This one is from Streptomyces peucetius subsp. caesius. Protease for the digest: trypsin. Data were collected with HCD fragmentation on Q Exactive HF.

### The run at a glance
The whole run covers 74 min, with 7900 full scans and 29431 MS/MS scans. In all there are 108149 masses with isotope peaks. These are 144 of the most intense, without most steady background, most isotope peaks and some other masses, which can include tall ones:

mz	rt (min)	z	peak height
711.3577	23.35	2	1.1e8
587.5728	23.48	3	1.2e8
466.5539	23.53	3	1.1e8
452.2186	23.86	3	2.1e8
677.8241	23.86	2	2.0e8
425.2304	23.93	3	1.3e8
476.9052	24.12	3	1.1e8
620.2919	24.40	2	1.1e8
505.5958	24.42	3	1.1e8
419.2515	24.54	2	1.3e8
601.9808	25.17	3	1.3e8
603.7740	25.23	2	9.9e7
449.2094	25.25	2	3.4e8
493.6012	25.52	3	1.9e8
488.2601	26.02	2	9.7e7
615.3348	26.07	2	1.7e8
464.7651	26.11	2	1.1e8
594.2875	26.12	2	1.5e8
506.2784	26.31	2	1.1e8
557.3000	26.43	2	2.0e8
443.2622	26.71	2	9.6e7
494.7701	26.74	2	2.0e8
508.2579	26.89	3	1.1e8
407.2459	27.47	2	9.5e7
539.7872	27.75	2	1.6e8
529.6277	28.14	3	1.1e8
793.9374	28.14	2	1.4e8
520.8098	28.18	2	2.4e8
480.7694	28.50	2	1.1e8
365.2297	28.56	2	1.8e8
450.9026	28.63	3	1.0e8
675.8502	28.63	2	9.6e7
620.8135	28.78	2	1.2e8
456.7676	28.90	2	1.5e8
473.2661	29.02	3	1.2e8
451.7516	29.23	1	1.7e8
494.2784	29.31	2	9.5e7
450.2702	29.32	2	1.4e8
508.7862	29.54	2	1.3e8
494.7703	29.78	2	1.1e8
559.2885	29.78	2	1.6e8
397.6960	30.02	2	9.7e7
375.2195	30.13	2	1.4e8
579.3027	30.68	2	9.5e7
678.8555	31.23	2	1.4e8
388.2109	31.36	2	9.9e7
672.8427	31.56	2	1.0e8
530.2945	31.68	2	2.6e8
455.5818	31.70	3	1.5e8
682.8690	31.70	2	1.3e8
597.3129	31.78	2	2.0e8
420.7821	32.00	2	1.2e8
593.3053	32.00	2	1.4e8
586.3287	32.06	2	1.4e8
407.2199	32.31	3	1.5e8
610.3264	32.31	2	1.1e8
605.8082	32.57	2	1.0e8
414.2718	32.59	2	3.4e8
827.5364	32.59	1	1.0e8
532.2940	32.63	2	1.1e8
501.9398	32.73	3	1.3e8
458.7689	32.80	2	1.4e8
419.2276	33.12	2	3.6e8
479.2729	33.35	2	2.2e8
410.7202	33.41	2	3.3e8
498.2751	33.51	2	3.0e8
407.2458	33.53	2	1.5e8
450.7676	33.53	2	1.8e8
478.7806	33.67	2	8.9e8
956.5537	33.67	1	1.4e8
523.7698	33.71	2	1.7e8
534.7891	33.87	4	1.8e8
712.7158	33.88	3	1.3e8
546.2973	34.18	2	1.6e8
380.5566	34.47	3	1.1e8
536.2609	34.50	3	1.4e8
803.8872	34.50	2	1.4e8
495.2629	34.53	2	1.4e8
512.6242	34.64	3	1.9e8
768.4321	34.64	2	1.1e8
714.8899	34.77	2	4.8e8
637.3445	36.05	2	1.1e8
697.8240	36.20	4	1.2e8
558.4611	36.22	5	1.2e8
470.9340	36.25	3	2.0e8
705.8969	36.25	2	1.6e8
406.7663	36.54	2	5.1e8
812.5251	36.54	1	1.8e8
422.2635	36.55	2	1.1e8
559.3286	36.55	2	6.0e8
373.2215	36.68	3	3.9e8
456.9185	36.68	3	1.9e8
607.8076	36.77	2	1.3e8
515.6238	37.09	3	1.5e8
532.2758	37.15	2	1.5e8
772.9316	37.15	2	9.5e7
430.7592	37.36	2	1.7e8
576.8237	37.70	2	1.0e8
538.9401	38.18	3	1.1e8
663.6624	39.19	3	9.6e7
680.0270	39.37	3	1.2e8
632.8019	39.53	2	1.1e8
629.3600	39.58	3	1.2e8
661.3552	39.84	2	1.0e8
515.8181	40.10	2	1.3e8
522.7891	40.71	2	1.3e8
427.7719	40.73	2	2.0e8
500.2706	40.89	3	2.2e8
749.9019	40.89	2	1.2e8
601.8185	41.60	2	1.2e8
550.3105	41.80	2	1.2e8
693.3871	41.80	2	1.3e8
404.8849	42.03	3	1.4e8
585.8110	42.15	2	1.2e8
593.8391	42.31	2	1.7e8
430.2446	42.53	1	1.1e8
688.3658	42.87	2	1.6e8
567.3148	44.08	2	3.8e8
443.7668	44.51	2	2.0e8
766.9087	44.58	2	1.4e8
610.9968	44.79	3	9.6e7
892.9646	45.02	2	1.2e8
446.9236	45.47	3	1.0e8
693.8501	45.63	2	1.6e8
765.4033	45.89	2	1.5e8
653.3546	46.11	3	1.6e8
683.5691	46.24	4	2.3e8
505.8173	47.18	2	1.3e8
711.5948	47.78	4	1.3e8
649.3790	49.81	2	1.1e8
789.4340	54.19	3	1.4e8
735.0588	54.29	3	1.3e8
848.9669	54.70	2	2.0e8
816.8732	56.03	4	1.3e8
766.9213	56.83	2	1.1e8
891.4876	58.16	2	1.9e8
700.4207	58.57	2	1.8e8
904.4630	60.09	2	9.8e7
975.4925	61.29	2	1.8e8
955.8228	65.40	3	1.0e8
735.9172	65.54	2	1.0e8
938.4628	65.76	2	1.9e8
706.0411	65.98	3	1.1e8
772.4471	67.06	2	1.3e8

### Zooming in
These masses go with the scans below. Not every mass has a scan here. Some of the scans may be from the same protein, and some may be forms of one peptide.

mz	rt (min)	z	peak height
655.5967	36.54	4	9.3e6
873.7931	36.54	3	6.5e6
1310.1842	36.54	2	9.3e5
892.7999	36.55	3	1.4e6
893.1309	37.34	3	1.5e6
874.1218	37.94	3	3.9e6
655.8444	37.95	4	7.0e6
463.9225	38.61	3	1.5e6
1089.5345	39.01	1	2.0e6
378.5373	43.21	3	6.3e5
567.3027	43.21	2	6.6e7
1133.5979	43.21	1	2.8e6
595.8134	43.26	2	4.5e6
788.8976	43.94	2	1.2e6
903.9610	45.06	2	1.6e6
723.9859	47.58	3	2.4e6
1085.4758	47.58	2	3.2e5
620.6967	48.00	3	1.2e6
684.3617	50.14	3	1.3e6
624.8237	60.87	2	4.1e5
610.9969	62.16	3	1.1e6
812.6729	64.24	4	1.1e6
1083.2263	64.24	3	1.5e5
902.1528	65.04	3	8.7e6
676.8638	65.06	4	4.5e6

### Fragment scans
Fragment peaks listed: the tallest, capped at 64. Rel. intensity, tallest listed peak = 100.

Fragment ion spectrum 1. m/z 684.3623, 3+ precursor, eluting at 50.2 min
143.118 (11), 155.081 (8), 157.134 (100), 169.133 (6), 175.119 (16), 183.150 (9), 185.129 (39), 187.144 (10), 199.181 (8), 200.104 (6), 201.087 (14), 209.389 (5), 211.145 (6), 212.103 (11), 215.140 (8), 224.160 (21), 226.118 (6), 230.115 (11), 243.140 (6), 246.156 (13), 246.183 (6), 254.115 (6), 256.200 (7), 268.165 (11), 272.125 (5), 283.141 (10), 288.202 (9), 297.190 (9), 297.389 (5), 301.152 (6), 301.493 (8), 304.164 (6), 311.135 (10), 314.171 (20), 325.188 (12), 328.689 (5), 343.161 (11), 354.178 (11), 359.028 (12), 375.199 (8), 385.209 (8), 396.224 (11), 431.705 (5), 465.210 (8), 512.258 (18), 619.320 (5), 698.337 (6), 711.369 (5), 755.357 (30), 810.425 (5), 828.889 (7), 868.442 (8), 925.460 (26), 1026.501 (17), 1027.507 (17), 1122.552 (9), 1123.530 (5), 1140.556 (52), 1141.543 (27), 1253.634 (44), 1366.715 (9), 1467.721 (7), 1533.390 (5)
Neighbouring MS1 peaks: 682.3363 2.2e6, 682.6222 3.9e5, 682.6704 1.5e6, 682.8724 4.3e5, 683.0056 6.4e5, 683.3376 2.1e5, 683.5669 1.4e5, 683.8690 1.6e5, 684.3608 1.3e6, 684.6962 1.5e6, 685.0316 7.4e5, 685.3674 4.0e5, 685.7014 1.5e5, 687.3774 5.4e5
Putative IDs:
1) AIEAAGATIINTGIGWHEAR (99%)
Marked peaks:
- a2, 157.134
- y1, 175.119
- b2, 185.129
- TI-CO internal, 187.144
- AAG internal, 200.104
- EA internal, 201.087
- GAT-H2O internal, 212.103
- TI internal, 215.140
- GAT internal, 230.115
- y2, 246.156
- EAA-H2O internal, 254.115
- EAA internal, 272.125
- AGAT internal, 301.152
- b3, 314.171
- y3, 375.199
- b4, 385.209
- y4, 512.258
- y5, 698.337
- y6, 755.357
- y7, 868.442
- y8, 925.460
- y9, 1026.501
- y9 M+1, 1027.507
- y10-H2O, 1122.552
- y10-NH3, 1123.530
- y10, 1140.556
- y11, 1253.634
- y12, 1366.715

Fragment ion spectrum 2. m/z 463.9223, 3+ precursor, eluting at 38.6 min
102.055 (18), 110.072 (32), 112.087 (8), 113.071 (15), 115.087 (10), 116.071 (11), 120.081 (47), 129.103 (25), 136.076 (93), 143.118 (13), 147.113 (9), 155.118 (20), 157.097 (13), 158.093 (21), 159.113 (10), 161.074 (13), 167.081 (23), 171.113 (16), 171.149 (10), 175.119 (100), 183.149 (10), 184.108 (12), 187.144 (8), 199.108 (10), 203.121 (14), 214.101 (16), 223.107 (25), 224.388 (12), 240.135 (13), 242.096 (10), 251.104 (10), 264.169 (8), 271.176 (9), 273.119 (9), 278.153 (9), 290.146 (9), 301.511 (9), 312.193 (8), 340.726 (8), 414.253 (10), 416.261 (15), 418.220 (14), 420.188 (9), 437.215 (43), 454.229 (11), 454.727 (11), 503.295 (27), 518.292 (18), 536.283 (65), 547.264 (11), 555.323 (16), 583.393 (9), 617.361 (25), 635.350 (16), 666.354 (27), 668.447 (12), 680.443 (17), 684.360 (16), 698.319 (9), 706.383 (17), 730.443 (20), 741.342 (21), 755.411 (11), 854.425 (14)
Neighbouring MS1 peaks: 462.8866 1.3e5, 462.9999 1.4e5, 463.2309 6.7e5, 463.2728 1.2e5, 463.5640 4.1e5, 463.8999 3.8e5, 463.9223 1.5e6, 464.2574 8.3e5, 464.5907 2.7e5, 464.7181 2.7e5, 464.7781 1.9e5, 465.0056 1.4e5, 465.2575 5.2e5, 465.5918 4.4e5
Putative IDs:
1) (+57.02)-AKAAGVEAVVFDR (30%)
2) AK(+57.02)AAGVEAVVFDR (25%)
3) none of these (45%)
Marked peaks under the best match:
- E immonium, 102.055
- R-NH3 immonium, 112.087
- b2-H2O²⁺, 120.081
- y1-NH3, 158.093
- y1, 175.119
- b2-NH3, 240.135
- KAA internal, 271.176
- y2-NH3, 273.119
- y2, 290.146
- y7²⁺, 418.220
- y3-NH3, 420.188
- y3, 437.215
- y4, 536.283
- b6, 555.323
- y5, 635.350
- b7-H2O, 666.354
- b7, 684.360
- y6, 706.383
- b8, 755.411

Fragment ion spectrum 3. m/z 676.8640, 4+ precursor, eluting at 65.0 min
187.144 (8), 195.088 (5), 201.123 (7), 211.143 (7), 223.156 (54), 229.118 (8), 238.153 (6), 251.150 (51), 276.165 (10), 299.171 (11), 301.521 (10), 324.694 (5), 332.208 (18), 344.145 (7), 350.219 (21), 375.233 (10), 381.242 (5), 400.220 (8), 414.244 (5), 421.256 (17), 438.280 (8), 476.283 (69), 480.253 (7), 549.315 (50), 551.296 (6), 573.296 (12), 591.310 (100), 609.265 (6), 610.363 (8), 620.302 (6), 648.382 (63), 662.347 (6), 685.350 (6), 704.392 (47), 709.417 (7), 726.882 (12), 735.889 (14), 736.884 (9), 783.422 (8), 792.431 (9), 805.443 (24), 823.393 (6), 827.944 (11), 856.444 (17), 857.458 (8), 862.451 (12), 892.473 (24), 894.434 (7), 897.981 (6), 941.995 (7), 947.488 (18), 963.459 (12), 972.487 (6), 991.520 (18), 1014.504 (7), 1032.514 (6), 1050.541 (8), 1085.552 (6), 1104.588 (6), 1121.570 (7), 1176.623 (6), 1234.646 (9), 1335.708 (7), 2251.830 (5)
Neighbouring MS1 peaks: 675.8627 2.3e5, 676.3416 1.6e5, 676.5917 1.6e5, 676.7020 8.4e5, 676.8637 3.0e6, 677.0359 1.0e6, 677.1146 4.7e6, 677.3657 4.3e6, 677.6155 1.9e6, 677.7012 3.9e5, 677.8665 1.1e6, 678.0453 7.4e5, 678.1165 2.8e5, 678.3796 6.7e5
Putative IDs:
1) HIVAQVIDDIAGHTLASASTLDTSIR (99%)
Marked peaks:
- GH internal, 195.088
- SI internal, 201.123
- a2, 223.156
- ID internal, 229.118
- b2, 251.150
- VAQ internal, 299.171
- b6²⁺, 324.694
- b3-H2O, 332.208
- IDD internal, 344.145
- b3, 350.219
- y3, 375.233
- b7²⁺, 381.242
- b4, 421.256
- y4, 476.283
- b5, 549.315
- y5-H2O, 573.296
- y5, 591.310
- b6, 648.382
- y6, 704.392
- b14-H2O²⁺, 726.882
- b14²⁺, 735.889
- y14²⁺, 736.884
- b15-H2O²⁺, 783.422
- b15²⁺, 792.431
- y7, 805.443
- b16²⁺, 827.944
- y17²⁺, 857.458
- b17-H2O²⁺, 862.451
- y8, 892.473
- b18-H2O²⁺, 897.981
- b19-NH3²⁺, 941.995
- y19²⁺, 972.487
- b9, 991.520
- y10, 1050.541
- y11, 1121.570
- y13, 1335.708

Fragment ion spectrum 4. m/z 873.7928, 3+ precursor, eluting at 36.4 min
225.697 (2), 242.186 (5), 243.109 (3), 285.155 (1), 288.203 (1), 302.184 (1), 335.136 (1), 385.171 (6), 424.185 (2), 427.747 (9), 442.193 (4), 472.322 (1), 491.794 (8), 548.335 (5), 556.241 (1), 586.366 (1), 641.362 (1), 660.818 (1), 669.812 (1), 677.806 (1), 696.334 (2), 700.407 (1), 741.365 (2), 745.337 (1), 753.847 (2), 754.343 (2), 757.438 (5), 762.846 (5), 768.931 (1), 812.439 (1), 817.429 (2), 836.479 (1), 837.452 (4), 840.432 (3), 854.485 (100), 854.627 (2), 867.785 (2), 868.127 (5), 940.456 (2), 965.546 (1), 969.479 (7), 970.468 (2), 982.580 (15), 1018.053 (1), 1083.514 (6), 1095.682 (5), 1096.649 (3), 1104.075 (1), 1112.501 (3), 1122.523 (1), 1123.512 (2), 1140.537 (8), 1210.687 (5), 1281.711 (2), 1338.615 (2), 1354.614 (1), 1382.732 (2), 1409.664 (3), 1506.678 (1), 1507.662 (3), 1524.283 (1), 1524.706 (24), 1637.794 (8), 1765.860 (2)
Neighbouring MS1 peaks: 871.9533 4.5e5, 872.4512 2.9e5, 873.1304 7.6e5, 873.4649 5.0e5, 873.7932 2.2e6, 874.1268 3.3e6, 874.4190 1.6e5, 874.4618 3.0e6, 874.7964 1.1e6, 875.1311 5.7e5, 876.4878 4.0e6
Putative IDs:
1) GLNQGDRVENGPTADIKPGNNLALR (99%)
Marked peaks:
- IK internal, 242.186
- NQ internal, 243.109
- b3, 285.155
- y2, 288.203
- PTAD internal, 385.171
- y8²⁺, 427.747
- y4, 472.322
- y9²⁺, 491.794
- y10²⁺, 548.335
- y5, 586.366
- y12²⁺, 641.362
- b13-H2O²⁺, 660.818
- b13²⁺, 669.812
- b14-H2O²⁺, 696.334
- y6, 700.407
- b7, 741.365
- b15-H2O²⁺, 753.847
- b15-NH3²⁺, 754.343
- y7, 757.438
- b15²⁺, 762.846
- y15²⁺, 768.931
- a8, 812.439
- y16-NH3²⁺, 817.429
- y8-NH3, 837.452
- b8, 840.432
- y8, 854.485
- precursor-H2O³⁺, 867.785
- precursor-NH3³⁺, 868.127
- y9-NH3, 965.546
- b9, 969.479
- y9, 982.580
- y19²⁺, 1018.053
- b10, 1083.514
- y10, 1095.682
- y21²⁺, 1104.075
- b11-H2O, 1122.523
- b11-NH3, 1123.512
- b11, 1140.537
- y11, 1210.687
- y12, 1281.711
- b13, 1338.615
- b14, 1409.664
- b15-H2O, 1506.678
- b15-NH3, 1507.662
- b15, 1524.706
- b16, 1637.794
- b17, 1765.860

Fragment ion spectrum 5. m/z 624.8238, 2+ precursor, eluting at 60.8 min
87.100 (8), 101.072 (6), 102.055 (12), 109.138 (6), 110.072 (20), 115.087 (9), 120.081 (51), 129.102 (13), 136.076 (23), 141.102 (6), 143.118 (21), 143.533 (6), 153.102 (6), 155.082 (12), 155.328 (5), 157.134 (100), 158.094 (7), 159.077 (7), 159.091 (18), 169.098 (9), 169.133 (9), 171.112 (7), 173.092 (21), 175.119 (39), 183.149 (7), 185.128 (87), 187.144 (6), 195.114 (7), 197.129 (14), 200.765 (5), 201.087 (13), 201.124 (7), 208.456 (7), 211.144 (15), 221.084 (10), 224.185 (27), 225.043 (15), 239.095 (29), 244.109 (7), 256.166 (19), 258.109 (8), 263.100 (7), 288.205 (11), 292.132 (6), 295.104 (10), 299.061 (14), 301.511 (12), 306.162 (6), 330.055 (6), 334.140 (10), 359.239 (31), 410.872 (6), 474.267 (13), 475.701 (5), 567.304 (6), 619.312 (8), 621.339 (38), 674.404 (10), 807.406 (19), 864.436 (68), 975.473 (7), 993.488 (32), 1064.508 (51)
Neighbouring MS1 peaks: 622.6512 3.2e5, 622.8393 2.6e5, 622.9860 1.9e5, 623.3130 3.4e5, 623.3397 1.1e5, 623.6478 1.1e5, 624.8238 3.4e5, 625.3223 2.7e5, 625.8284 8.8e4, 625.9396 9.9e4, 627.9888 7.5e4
Putative IDs:
1) ALAEGWFDALR (99%)
Marked peaks:
- E immonium, 102.055
- F immonium, 120.081
- a2, 157.134
- y1-NH3, 158.094
- W immonium, 159.091
- AE-CO internal, 173.092
- y1, 175.119
- b2, 185.128
- AE internal, 201.087
- GW internal, 244.109
- b3, 256.166
- AEG internal, 258.109
- y2, 288.205
- FDA internal, 334.140
- y3, 359.239
- y4, 474.267
- y5, 621.339
- y6, 807.406
- y7, 864.436
- y8-H2O, 975.473
- y8, 993.488
- y9, 1064.508

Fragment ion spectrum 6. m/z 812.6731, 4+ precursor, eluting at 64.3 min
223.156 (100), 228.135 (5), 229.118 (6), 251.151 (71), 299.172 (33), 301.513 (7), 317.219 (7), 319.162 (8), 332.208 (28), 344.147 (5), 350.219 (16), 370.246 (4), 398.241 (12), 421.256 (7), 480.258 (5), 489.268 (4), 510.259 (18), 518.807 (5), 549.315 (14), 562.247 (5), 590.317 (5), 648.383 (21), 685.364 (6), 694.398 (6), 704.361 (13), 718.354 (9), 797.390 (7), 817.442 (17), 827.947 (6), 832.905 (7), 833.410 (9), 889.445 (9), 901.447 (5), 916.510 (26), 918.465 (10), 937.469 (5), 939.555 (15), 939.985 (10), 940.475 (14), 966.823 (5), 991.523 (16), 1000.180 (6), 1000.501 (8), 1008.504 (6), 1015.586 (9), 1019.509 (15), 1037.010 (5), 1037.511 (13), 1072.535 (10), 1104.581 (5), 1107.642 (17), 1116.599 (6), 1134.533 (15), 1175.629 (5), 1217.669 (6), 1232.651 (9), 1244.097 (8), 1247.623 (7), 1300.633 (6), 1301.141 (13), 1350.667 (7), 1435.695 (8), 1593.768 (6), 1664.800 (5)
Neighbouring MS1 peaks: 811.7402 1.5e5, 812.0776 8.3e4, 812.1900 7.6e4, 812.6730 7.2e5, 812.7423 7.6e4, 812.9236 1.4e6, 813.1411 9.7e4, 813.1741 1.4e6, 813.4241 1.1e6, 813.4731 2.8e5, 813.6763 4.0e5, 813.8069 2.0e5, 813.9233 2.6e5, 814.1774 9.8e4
Relative to scan 3, this peptide measures about 543.24 Da heavier. Recurring here: scan 3's b2, b3, b4, b5, b6, b9 and b16²⁺. Shifted by that mass: scan 3's y3 to 918.465 (y9 here), y4 to 1019.509 (y10 here), y5 to 1134.533 (y11 here), y6 to 1247.623 (y12 here), y8 to 1435.695 (y14 here).
Putative IDs:
1) HIVAQVIDDIAGHTLASASTLDTSIRGGEGDK (99%)
Marked peaks:
- a2, 223.156
- QV internal, 228.135
- ID internal, 229.118
- b2, 251.151
- VAQ internal, 299.172
- y3, 319.162
- b3-H2O, 332.208
- IDD internal, 344.147
- b3, 350.219
- VAQV internal, 398.241
- b4, 421.256
- y10²⁺, 510.259
- b5, 549.315
- y6, 562.247
- b6, 648.383
- b13²⁺, 685.364
- y7, 718.354
- y16²⁺, 797.390
- b16²⁺, 827.947
- y17²⁺, 832.905
- y17²⁺ M+1, 833.410
- y18²⁺, 889.445
- y9-NH3, 901.447
- y9, 918.465
- y19²⁺, 939.985
- y29³⁺, 966.823
- b9, 991.523
- y20²⁺, 1008.504
- y10, 1019.509
- y21²⁺, 1037.010
- y22²⁺, 1072.535
- y11, 1134.533
- b11, 1175.629
- b12, 1232.651
- y25²⁺, 1244.097
- y12, 1247.623
- y26²⁺, 1300.633
- y26²⁺ M+1, 1301.141
- y14, 1435.695
- y16, 1593.768
- y17, 1664.800
Likely also present: KLIEAGVLDPALTTVVLNTGDGLK/3 at m/z 813.14, with y3 317.219, y5 489.268, y6 590.317, y7 704.361, y8 817.442, y9 916.510, b9 939.555, b11 1107.642, y12 1217.669

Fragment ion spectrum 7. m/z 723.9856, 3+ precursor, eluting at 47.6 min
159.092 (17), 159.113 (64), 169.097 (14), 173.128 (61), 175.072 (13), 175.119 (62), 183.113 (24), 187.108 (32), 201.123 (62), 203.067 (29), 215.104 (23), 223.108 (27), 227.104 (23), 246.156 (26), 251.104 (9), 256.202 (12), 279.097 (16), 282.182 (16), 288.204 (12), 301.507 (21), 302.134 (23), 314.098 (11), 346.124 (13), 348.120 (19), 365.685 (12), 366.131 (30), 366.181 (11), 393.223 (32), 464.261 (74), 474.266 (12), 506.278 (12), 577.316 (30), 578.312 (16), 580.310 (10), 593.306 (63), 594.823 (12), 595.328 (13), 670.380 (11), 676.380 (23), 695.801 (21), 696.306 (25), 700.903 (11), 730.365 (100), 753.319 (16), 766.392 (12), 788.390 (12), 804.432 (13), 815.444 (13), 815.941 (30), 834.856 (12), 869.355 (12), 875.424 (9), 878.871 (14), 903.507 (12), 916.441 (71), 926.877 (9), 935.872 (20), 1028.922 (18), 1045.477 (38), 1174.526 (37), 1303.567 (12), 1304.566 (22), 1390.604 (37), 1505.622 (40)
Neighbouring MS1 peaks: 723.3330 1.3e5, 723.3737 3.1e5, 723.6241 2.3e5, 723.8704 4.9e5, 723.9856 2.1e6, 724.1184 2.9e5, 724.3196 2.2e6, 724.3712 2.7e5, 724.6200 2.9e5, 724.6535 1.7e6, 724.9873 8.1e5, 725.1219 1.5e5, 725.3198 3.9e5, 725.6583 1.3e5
Putative IDs:
1) ISVDSYDSEEEWHEAFAR (99%)
Marked peaks:
- W immonium, 159.092
- SV-CO internal, 159.113
- SV-H2O internal, 169.097
- a2, 173.128
- DS-CO internal, 175.072
- y1, 175.119
- b2-H2O, 183.113
- SV internal, 187.108
- b2, 201.123
- DS internal, 203.067
- VD internal, 215.104
- SY-CO internal, 223.108
- y2, 246.156
- SY internal, 251.104
- YD internal, 279.097
- b3-H2O, 282.182
- SVD internal, 302.134
- SEE internal, 346.124
- DSY-H2O internal, 348.120
- y6²⁺, 365.685
- DSY internal, 366.131
- y3, 393.223
- y4, 464.261
- y5, 593.306
- y11²⁺, 695.801
- y11²⁺ M+1, 696.306
- y6, 730.365
- y12²⁺, 753.319
- y13²⁺, 834.856
- y14-H2O²⁺, 869.355
- y7, 916.441
- y15-H2O²⁺, 926.877
- y15²⁺, 935.872
- y17²⁺, 1028.922
- y8, 1045.477
- y9, 1174.526
- y10, 1303.567
- y11, 1390.604
- y12, 1505.622

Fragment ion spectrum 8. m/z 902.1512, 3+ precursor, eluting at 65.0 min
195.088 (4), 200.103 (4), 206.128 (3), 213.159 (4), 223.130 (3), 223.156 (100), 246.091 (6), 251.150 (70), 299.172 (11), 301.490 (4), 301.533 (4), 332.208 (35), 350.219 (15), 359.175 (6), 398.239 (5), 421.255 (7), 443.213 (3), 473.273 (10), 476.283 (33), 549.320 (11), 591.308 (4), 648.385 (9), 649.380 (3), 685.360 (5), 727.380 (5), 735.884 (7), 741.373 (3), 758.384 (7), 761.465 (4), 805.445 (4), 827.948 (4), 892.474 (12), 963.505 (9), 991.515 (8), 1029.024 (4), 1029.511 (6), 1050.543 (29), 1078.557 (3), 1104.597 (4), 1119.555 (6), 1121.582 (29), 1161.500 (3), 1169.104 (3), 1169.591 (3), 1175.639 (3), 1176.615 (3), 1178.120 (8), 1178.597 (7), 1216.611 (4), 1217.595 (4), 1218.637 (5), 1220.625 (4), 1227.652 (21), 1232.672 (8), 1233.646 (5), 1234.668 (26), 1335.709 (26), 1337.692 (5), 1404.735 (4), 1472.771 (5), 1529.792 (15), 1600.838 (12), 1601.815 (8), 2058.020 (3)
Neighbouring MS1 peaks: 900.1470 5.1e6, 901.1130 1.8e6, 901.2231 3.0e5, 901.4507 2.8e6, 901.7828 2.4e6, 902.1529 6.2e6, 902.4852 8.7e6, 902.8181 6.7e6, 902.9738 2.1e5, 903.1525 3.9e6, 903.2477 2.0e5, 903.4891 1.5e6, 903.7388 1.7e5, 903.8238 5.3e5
The same neutral mass as scan 3, at another charge and at about the same time. Recurring here: that scan's b16²⁺, y4, y5, y7, y8, y10, y11 and y13.
Putative IDs:
1) HIVAQVIDDIAGHTLASASTLDTSIR (99%)
Marked peaks:
- GH internal, 195.088
- AQ internal, 200.103
- IV internal, 213.159
- a2, 223.156
- b2, 251.150
- VAQ internal, 299.172
- b3-H2O, 332.208
- b3, 350.219
- VAQV internal, 398.239
- b4, 421.255
- VIDD internal, 443.213
- y4, 476.283
- b5, 549.320
- y5, 591.308
- b6, 648.385
- b13²⁺, 685.360
- b14-NH3²⁺, 727.380
- b14²⁺, 735.884
- b7, 761.465
- y7, 805.445
- b16²⁺, 827.948
- y8, 892.474
- y9, 963.505
- b9, 991.515
- y20²⁺, 1029.024
- y10, 1050.543
- y21²⁺, 1078.557
- b10, 1104.597
- y11, 1121.582
- y23-H2O²⁺, 1169.104
- y23-NH3²⁺, 1169.591
- b11, 1175.639
- y23²⁺, 1178.120
- y24-H2O²⁺, 1218.637
- y24²⁺, 1227.652
- b12, 1232.672
- y12, 1234.668
- y13, 1335.709
- y14, 1472.771
- y15, 1529.792
- y16, 1600.838

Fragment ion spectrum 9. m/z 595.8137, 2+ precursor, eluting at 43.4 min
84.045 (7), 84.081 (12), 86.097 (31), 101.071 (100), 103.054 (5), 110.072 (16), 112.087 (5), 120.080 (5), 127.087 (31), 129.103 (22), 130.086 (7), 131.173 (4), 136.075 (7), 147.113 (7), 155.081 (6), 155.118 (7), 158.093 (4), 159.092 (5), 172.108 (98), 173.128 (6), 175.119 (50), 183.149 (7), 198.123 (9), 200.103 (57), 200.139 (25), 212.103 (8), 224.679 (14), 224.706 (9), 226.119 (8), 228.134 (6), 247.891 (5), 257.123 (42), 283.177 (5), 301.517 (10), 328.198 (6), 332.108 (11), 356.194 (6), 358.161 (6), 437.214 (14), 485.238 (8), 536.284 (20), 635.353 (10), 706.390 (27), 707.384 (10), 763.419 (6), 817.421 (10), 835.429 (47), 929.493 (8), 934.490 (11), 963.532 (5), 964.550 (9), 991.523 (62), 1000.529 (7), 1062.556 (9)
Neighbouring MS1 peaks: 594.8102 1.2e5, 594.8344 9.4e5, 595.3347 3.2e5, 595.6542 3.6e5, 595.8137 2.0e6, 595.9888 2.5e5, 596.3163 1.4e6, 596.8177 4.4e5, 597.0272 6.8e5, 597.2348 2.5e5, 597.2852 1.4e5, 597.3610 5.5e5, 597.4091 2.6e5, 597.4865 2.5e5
Putative IDs:
1) (+57.02)-AAGVEAVVFDR (85%)
2) none of these (15%)
Marked peaks:
- E-H2O immonium, 84.045
- a1, 101.071
- R-NH3 immonium, 112.087
- F immonium, 120.080
- y1-NH3, 158.093
- a2, 172.108
- y1, 175.119
- b2, 200.103
- AGV internal, 228.134
- b3, 257.123
- a4, 328.198
- b4, 356.194
- y3, 437.214
- b5, 485.238
- y4, 536.284
- y5, 635.353
- y6, 706.390
- y7-H2O, 817.421
- y7, 835.429
- y8, 934.490
- y9, 991.523
- y10, 1062.556

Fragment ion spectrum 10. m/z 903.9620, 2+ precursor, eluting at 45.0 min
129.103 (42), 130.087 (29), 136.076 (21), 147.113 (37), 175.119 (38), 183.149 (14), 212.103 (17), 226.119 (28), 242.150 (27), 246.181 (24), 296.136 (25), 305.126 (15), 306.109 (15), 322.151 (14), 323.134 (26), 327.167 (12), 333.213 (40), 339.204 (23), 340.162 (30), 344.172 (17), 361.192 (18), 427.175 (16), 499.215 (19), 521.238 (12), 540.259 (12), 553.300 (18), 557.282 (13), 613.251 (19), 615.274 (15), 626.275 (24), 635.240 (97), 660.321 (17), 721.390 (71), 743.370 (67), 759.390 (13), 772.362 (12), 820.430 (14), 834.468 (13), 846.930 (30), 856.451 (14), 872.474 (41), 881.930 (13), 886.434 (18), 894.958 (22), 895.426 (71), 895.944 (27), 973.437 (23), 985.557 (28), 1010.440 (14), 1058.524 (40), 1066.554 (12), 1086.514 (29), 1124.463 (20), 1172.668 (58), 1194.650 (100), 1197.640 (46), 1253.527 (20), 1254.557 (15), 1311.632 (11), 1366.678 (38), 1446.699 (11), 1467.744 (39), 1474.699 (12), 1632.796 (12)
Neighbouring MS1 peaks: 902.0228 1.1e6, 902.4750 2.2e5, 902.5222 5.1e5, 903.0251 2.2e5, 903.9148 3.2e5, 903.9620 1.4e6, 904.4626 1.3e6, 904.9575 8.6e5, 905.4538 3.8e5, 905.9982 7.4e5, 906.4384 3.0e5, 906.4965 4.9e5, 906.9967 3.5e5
Putative IDs: not identified

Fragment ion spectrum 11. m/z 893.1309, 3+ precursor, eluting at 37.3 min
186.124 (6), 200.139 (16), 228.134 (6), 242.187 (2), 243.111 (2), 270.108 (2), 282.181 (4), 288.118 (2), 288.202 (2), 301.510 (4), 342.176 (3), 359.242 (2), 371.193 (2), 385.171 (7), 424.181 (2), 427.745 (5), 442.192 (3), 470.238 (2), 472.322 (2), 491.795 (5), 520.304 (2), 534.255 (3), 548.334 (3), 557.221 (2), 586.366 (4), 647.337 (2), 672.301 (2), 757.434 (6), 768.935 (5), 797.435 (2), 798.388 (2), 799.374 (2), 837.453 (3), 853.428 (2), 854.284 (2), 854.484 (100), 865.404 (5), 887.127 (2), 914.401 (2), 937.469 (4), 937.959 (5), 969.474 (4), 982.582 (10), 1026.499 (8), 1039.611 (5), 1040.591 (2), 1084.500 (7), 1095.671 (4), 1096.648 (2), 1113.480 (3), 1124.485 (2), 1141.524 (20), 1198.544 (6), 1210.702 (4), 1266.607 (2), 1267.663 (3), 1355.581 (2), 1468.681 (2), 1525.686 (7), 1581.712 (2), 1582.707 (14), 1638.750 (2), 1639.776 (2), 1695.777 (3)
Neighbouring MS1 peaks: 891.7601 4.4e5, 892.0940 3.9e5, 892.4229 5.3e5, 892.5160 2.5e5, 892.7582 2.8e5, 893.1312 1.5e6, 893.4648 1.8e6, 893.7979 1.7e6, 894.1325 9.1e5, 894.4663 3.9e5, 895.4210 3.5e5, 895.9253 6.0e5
Putative IDs: unknown

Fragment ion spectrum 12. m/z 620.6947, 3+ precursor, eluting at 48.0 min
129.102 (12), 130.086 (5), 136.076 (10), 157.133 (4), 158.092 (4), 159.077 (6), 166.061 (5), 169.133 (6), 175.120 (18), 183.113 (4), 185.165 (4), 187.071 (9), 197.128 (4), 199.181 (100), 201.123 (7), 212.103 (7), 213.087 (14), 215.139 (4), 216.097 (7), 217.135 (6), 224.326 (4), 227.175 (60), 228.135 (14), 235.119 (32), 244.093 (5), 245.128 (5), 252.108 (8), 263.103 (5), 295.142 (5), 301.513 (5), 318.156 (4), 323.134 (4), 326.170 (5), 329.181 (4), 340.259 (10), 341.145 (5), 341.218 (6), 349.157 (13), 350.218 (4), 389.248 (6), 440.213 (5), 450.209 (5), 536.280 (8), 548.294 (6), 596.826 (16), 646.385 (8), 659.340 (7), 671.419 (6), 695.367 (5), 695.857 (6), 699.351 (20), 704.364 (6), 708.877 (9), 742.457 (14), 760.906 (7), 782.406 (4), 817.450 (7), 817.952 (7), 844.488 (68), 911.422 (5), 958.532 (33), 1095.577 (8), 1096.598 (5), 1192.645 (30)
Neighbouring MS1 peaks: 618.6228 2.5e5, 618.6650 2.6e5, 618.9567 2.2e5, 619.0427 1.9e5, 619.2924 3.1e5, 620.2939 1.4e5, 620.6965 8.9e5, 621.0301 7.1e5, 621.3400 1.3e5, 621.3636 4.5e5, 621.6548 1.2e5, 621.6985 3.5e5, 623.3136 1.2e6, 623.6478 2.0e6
Putative IDs:
1) LLLINTPHNPTGTVLTR (99%)
Marked peaks:
- y1-NH3, 158.092
- TG internal, 159.077
- y1, 175.120
- TV-H2O internal, 183.113
- LT-H2O internal, 197.128
- a2, 199.181
- TV internal, 201.123
- NP internal, 212.103
- LT internal, 215.139
- NT internal, 216.097
- b2, 227.175
- IN internal, 228.135
- PH internal, 235.119
- HN internal, 252.108
- INT internal, 329.181
- b3, 340.259
- LIN internal, 341.218
- y3, 389.248
- NTPH internal, 450.209
- y10²⁺, 548.294
- y11²⁺, 596.826
- y6, 646.385
- y13-H2O²⁺, 695.367
- y13-NH3²⁺, 695.857
- y13²⁺, 704.364
- y14²⁺, 760.906
- y15²⁺, 817.450
- y15²⁺ M+1, 817.952
- y8, 844.488
- y9, 958.532
- y10, 1095.577
- b10-NH3, 1096.598
- y11, 1192.645

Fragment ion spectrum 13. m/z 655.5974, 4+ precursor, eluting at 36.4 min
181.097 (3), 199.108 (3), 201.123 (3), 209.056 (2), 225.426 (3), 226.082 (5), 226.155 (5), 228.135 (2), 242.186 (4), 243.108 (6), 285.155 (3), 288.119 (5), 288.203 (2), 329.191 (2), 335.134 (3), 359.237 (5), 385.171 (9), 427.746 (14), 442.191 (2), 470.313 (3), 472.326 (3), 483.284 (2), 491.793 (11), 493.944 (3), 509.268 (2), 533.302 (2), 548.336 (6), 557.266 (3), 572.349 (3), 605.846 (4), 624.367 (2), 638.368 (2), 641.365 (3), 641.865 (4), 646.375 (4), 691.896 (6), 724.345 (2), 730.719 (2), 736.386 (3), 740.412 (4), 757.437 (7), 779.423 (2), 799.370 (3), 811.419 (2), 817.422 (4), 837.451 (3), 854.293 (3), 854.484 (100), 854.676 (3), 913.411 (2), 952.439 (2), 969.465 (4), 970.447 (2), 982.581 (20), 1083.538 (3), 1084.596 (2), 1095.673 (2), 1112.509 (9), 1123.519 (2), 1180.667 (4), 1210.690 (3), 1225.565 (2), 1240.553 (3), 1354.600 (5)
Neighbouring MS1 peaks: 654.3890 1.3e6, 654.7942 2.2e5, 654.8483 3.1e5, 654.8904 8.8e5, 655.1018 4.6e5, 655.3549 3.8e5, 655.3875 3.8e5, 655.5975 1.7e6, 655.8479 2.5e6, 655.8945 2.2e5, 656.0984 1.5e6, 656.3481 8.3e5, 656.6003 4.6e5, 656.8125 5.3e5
Same neutral mass as scan 4, at another charge and at about the same time. Shared peaks include scan 4's y8, y8²⁺, y9, y9²⁺, y10, y10²⁺, y11 and y12²⁺.
Putative IDs:
1) GLNQGDRVENGPTADIKPGNNLALR (99%)
Marked peaks:
- PT-H2O internal, 181.097
- PT internal, 199.108
- KP internal, 226.155
- LN internal, 228.135
- IK internal, 242.186
- NQ internal, 243.108
- b3, 285.155
- TAD internal, 288.119
- y2, 288.203
- y3, 359.237
- PTAD internal, 385.171
- y8²⁺, 427.746
- y4, 472.326
- y9-NH3²⁺, 483.284
- y9²⁺, 491.793
- y14³⁺, 493.944
- y10²⁺, 548.336
- y11²⁺, 605.846
- y12²⁺, 641.365
- y12²⁺ M+1, 641.865
- y13²⁺, 691.896
- b7-NH3, 724.345
- y21³⁺, 736.386
- y14²⁺, 740.412
- y7, 757.437
- y16-NH3²⁺, 817.422
- y8-NH3, 837.451
- y8, 854.484
- b9-NH3, 952.439
- b9, 969.465
- y9, 982.581
- b10, 1083.538
- y10, 1095.673
- b11-NH3, 1123.519
- y11, 1210.690

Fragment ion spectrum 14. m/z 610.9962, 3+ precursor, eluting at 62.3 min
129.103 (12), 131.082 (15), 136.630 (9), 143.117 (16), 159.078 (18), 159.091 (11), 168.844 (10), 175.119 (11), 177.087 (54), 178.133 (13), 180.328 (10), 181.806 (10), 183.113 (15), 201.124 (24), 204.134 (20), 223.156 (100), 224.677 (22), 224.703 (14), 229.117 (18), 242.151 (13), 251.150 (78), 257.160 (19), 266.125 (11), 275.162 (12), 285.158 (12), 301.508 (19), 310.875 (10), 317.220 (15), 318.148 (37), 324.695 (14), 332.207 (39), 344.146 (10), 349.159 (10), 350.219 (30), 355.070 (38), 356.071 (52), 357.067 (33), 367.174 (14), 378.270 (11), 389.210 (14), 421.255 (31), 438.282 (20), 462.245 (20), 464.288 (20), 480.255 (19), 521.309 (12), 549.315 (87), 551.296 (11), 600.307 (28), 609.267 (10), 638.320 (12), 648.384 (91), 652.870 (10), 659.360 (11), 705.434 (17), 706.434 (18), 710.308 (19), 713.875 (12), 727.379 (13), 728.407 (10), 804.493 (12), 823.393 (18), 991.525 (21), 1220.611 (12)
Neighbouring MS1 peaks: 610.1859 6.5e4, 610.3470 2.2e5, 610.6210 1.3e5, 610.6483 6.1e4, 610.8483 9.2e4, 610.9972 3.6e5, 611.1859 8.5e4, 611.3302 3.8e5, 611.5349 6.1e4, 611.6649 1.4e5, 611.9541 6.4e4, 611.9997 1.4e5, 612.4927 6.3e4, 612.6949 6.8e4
Compared with scan 3, the neutral mass is about 873.46 Da lighter. Shared peaks include scan 3's b2, b3, b4, b5, b6, b6²⁺ and b9. Moved by the same mass: that scan's y10 to 177.087 (y2 here).
Putative IDs:
1) HIVAQVIDDIAGHTLASA (90%)
Marked peaks:
- y2-H2O, 159.078
- y2, 177.087
- ID-CO internal, 201.124
- a2, 223.156
- ID internal, 229.117
- IAG internal, 242.151
- b2, 251.150
- AGH internal, 266.125
- b5²⁺, 275.162
- b6²⁺, 324.695
- b3-H2O, 332.207
- IDD internal, 344.146
- b3, 350.219
- AGHT internal, 367.174
- b4, 421.255
- b5, 549.315
- y7-H2O, 638.320
- b6, 648.384
- y8, 727.379
- b9, 991.525

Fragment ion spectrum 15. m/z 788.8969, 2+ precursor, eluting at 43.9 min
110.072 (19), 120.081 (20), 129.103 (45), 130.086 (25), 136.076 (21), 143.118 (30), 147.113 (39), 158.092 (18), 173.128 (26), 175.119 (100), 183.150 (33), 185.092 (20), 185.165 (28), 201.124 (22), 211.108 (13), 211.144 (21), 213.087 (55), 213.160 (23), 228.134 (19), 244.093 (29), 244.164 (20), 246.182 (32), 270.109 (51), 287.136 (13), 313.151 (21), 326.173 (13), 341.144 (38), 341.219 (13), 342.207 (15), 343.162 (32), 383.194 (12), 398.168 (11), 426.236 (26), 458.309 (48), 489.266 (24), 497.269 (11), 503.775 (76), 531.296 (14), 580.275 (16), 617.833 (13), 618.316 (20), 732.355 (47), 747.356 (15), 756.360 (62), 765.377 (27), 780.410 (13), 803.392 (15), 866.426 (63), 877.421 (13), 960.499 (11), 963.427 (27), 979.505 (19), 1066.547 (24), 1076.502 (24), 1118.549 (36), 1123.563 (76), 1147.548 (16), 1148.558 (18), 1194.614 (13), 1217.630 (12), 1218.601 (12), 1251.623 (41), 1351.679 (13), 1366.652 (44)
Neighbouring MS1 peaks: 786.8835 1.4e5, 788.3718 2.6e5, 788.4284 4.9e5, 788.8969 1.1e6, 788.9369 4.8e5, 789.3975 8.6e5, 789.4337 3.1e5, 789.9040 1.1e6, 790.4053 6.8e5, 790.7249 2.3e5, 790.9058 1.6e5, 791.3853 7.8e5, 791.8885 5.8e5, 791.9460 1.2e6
Putative IDs:
1) LPDGAGSITFENEVK (99%)
Marked peaks:
- F immonium, 120.081
- y1-H2O, 129.103
- y1-NH3, 130.086
- y1, 147.113
- a2, 183.150
- b2, 211.144
- DGA internal, 244.093
- y2, 246.182
- PDG internal, 270.109
- b3, 326.173
- PDGA internal, 341.144
- NEV internal, 343.162
- b4, 383.194
- PDGAG internal, 398.168
- y4, 489.266
- b7-H2O, 580.275
- y5, 618.316
- y14²⁺, 732.355
- y6, 765.377
- y7, 866.426
- y8, 979.505
- y9, 1066.547
- y10, 1123.563
- y11, 1194.614
- y12, 1251.623
- y13, 1366.652

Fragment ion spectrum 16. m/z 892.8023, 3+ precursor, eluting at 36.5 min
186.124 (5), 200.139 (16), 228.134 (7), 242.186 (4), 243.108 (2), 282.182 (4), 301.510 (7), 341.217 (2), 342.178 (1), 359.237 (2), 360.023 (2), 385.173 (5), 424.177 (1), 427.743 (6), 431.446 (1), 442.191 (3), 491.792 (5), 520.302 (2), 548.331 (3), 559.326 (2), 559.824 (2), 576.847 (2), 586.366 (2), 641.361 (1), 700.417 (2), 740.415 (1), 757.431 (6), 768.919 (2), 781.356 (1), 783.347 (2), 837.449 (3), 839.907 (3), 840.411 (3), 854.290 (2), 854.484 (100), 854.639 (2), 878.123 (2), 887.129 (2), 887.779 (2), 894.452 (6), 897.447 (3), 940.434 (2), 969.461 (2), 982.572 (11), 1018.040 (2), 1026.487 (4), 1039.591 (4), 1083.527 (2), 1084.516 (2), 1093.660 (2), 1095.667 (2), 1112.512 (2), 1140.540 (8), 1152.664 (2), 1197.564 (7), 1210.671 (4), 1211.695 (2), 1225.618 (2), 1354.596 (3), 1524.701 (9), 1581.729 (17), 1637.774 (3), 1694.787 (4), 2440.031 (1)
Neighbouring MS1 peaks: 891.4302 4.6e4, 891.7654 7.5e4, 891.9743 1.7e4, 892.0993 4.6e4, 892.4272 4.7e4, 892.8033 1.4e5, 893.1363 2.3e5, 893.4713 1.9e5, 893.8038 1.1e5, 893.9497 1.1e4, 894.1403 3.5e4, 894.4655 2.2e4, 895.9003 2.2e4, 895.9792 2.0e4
Against scan 13, the neutral mass is about 57.02 Da heavier. The peaks in common include scan 13's y8²⁺, y9, y9²⁺, y10, y10²⁺, y11, y12²⁺ and y14²⁺. Shifted by that mass: scan 13's b3 to 342.178, b9 to 1026.487, b10 to 1140.540.
Putative IDs:
1) (+57.02)-GLNQGDRVENGPTADIKPGNNLALR (70%)
2) none of these (30%)
Marked peaks:
- a2, 200.139
- b2, 228.134
- IK internal, 242.186
- NQ internal, 243.108
- b3, 342.178
- y3, 359.237
- PTAD internal, 385.173
- y8²⁺, 427.743
- y9²⁺, 491.792
- y10²⁺, 548.331
- y5, 586.366
- y12²⁺, 641.361
- y6, 700.417
- y14²⁺, 740.415
- y7, 757.431
- y15²⁺, 768.919
- b7-NH3, 781.356
- y8-NH3, 837.449
- y8, 854.484
- precursor-NH3³⁺, 887.129
- b8, 897.447
- y9, 982.572
- y19²⁺, 1018.040
- b9, 1026.487
- y10, 1095.667
- b10, 1140.540
- b11, 1197.564
- y11, 1210.671
- b15, 1581.729
- b16, 1694.787

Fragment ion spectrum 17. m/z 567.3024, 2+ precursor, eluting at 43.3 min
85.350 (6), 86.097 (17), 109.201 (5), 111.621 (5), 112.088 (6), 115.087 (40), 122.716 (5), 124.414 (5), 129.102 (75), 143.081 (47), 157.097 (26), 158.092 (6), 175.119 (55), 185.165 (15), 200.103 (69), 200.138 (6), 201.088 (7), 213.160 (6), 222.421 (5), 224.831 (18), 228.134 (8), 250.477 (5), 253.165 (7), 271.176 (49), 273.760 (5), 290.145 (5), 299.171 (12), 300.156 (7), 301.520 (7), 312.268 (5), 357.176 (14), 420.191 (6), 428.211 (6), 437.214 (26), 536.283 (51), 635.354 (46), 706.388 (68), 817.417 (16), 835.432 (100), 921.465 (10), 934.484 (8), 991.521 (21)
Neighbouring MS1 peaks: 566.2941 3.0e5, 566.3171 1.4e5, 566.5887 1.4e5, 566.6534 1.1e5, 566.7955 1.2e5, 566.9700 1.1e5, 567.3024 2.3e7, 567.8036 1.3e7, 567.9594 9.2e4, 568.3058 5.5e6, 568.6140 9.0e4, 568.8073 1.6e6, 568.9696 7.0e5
Against scan 9, this peptide measures about 57.02 Da lighter. The peaks in common include scan 9's y1, y3, y4, y5, y6, y7 and y9. Moved by the same mass: scan 9's b2 to 143.081, b3 to 200.103, b4 to 299.171, b5 to 428.211.
Putative IDs:
1) AAGVEAVVFDR (99%)
Marked peaks:
- R-NH3 immonium, 112.088
- a2, 115.087
- GV-CO internal, 129.102
- b2, 143.081
- GV internal, 157.097
- y1-NH3, 158.092
- y1, 175.119
- b3, 200.103
- EA internal, 201.088
- AGV internal, 228.134
- a4, 271.176
- y2, 290.145
- b4, 299.171
- VEA internal, 300.156
- AGVE internal, 357.176
- y3-NH3, 420.191
- b5, 428.211
- y3, 437.214
- y4, 536.283
- y5, 635.354
- y6, 706.388
- y7-H2O, 817.417
- y7, 835.432
- y9, 991.521

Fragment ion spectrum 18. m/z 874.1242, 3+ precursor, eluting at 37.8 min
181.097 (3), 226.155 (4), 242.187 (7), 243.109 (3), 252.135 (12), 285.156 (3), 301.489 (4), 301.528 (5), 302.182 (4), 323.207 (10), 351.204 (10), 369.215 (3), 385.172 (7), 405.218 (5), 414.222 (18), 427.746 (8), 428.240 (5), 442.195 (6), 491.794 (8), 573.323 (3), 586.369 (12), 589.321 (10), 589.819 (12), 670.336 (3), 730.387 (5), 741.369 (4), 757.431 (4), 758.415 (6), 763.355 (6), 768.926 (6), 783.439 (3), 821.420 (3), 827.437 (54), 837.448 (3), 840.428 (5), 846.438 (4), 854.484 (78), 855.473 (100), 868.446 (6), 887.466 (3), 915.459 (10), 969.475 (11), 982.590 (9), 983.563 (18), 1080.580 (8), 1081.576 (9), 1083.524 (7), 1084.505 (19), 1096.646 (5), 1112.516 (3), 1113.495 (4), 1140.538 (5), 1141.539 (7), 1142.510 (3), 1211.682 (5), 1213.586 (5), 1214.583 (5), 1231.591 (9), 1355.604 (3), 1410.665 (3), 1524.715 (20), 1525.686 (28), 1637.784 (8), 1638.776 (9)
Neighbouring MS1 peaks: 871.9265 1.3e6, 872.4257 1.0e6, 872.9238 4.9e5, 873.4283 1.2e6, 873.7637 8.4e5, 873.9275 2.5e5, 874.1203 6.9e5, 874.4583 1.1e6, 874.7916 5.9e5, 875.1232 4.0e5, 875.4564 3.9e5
Relative to scan 13, this peptide measures about 0.99 Da heavier. The peaks in common include scan 13's b3, b9, y7, y8, y8²⁺, y9 and y9²⁺. Moved by the same mass: scan 13's b10 to 1084.505.
Putative IDs:
1) GLNQGDRVEN(+0.98)GPTADIKPGNNLALR (95%)
Marked peaks:
- b3, 285.156
- PTAD internal, 385.172
- y8²⁺, 427.746
- y9²⁺, 491.794
- y5, 586.369
- b7, 741.369
- y7, 757.431
- b15²⁺, 763.355
- y15²⁺, 768.926
- y8-NH3, 837.448
- b8, 840.428
- y8, 854.484
- precursor-NH3³⁺, 868.446
- b9, 969.475
- y9, 982.590
- b10, 1084.505
- b11, 1141.539
- b14, 1410.665
- b15, 1525.686
- b16, 1638.776

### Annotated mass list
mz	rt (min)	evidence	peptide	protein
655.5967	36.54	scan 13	GLNQGDRVENGPTADIKPGNNLALR	-
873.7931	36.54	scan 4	GLNQGDRVENGPTADIKPGNNLALR	-
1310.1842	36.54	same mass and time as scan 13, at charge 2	GLNQGDRVENGPTADIKPGNNLALR	-
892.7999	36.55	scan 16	(+57.02)-GLNQGDRVENGPTADIKPGNNLALR (uncertain)	-
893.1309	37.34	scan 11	unlabelled	-
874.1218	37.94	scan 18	GLNQGDRVEN(+0.98)GPTADIKPGNNLALR	-
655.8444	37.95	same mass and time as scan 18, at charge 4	GLNQGDRVEN(+0.98)GPTADIKPGNNLALR	-
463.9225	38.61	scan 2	(+57.02)-AKAAGVEAVVFDR (only a guess)	rplR, if the peptide is right
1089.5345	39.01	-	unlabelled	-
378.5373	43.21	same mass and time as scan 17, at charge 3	AAGVEAVVFDR	rplR
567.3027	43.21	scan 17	AAGVEAVVFDR	rplR
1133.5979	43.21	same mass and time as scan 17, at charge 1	AAGVEAVVFDR	rplR
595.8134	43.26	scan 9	(+57.02)-AAGVEAVVFDR	rplR
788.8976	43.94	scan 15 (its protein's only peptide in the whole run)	LPDGAGSITFENEVK	Cytochrome c biogenesis protein ResB (A0ABY6ICK6) (rests on one peptide)
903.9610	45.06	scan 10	unlabelled	-
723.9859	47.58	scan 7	ISVDSYDSEEEWHEAFAR	-
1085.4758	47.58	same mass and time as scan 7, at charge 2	ISVDSYDSEEEWHEAFAR	-
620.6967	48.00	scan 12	LLLINTPHNPTGTVLTR	-
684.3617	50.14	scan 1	AIEAAGATIINTGIGWHEAR	-
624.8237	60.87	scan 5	ALAEGWFDALR	-
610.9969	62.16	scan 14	HIVAQVIDDIAGHTLASA	rplR
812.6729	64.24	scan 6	HIVAQVIDDIAGHTLASASTLDTSIRGGEGDK	rplR
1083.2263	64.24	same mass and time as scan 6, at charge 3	HIVAQVIDDIAGHTLASASTLDTSIRGGEGDK	rplR
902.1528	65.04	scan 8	HIVAQVIDDIAGHTLASASTLDTSIR	rplR
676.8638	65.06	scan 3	HIVAQVIDDIAGHTLASASTLDTSIR	rplR

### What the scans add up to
- Scans 3, 6, 8, 9, 14 and 17: 4 peptides of Large ribosomal subunit protein uL18 (rplR, A0ABY6IA56). These scans cover residues 46-77 and 94-104 of its 127 residues. Scan 2 may belong here too.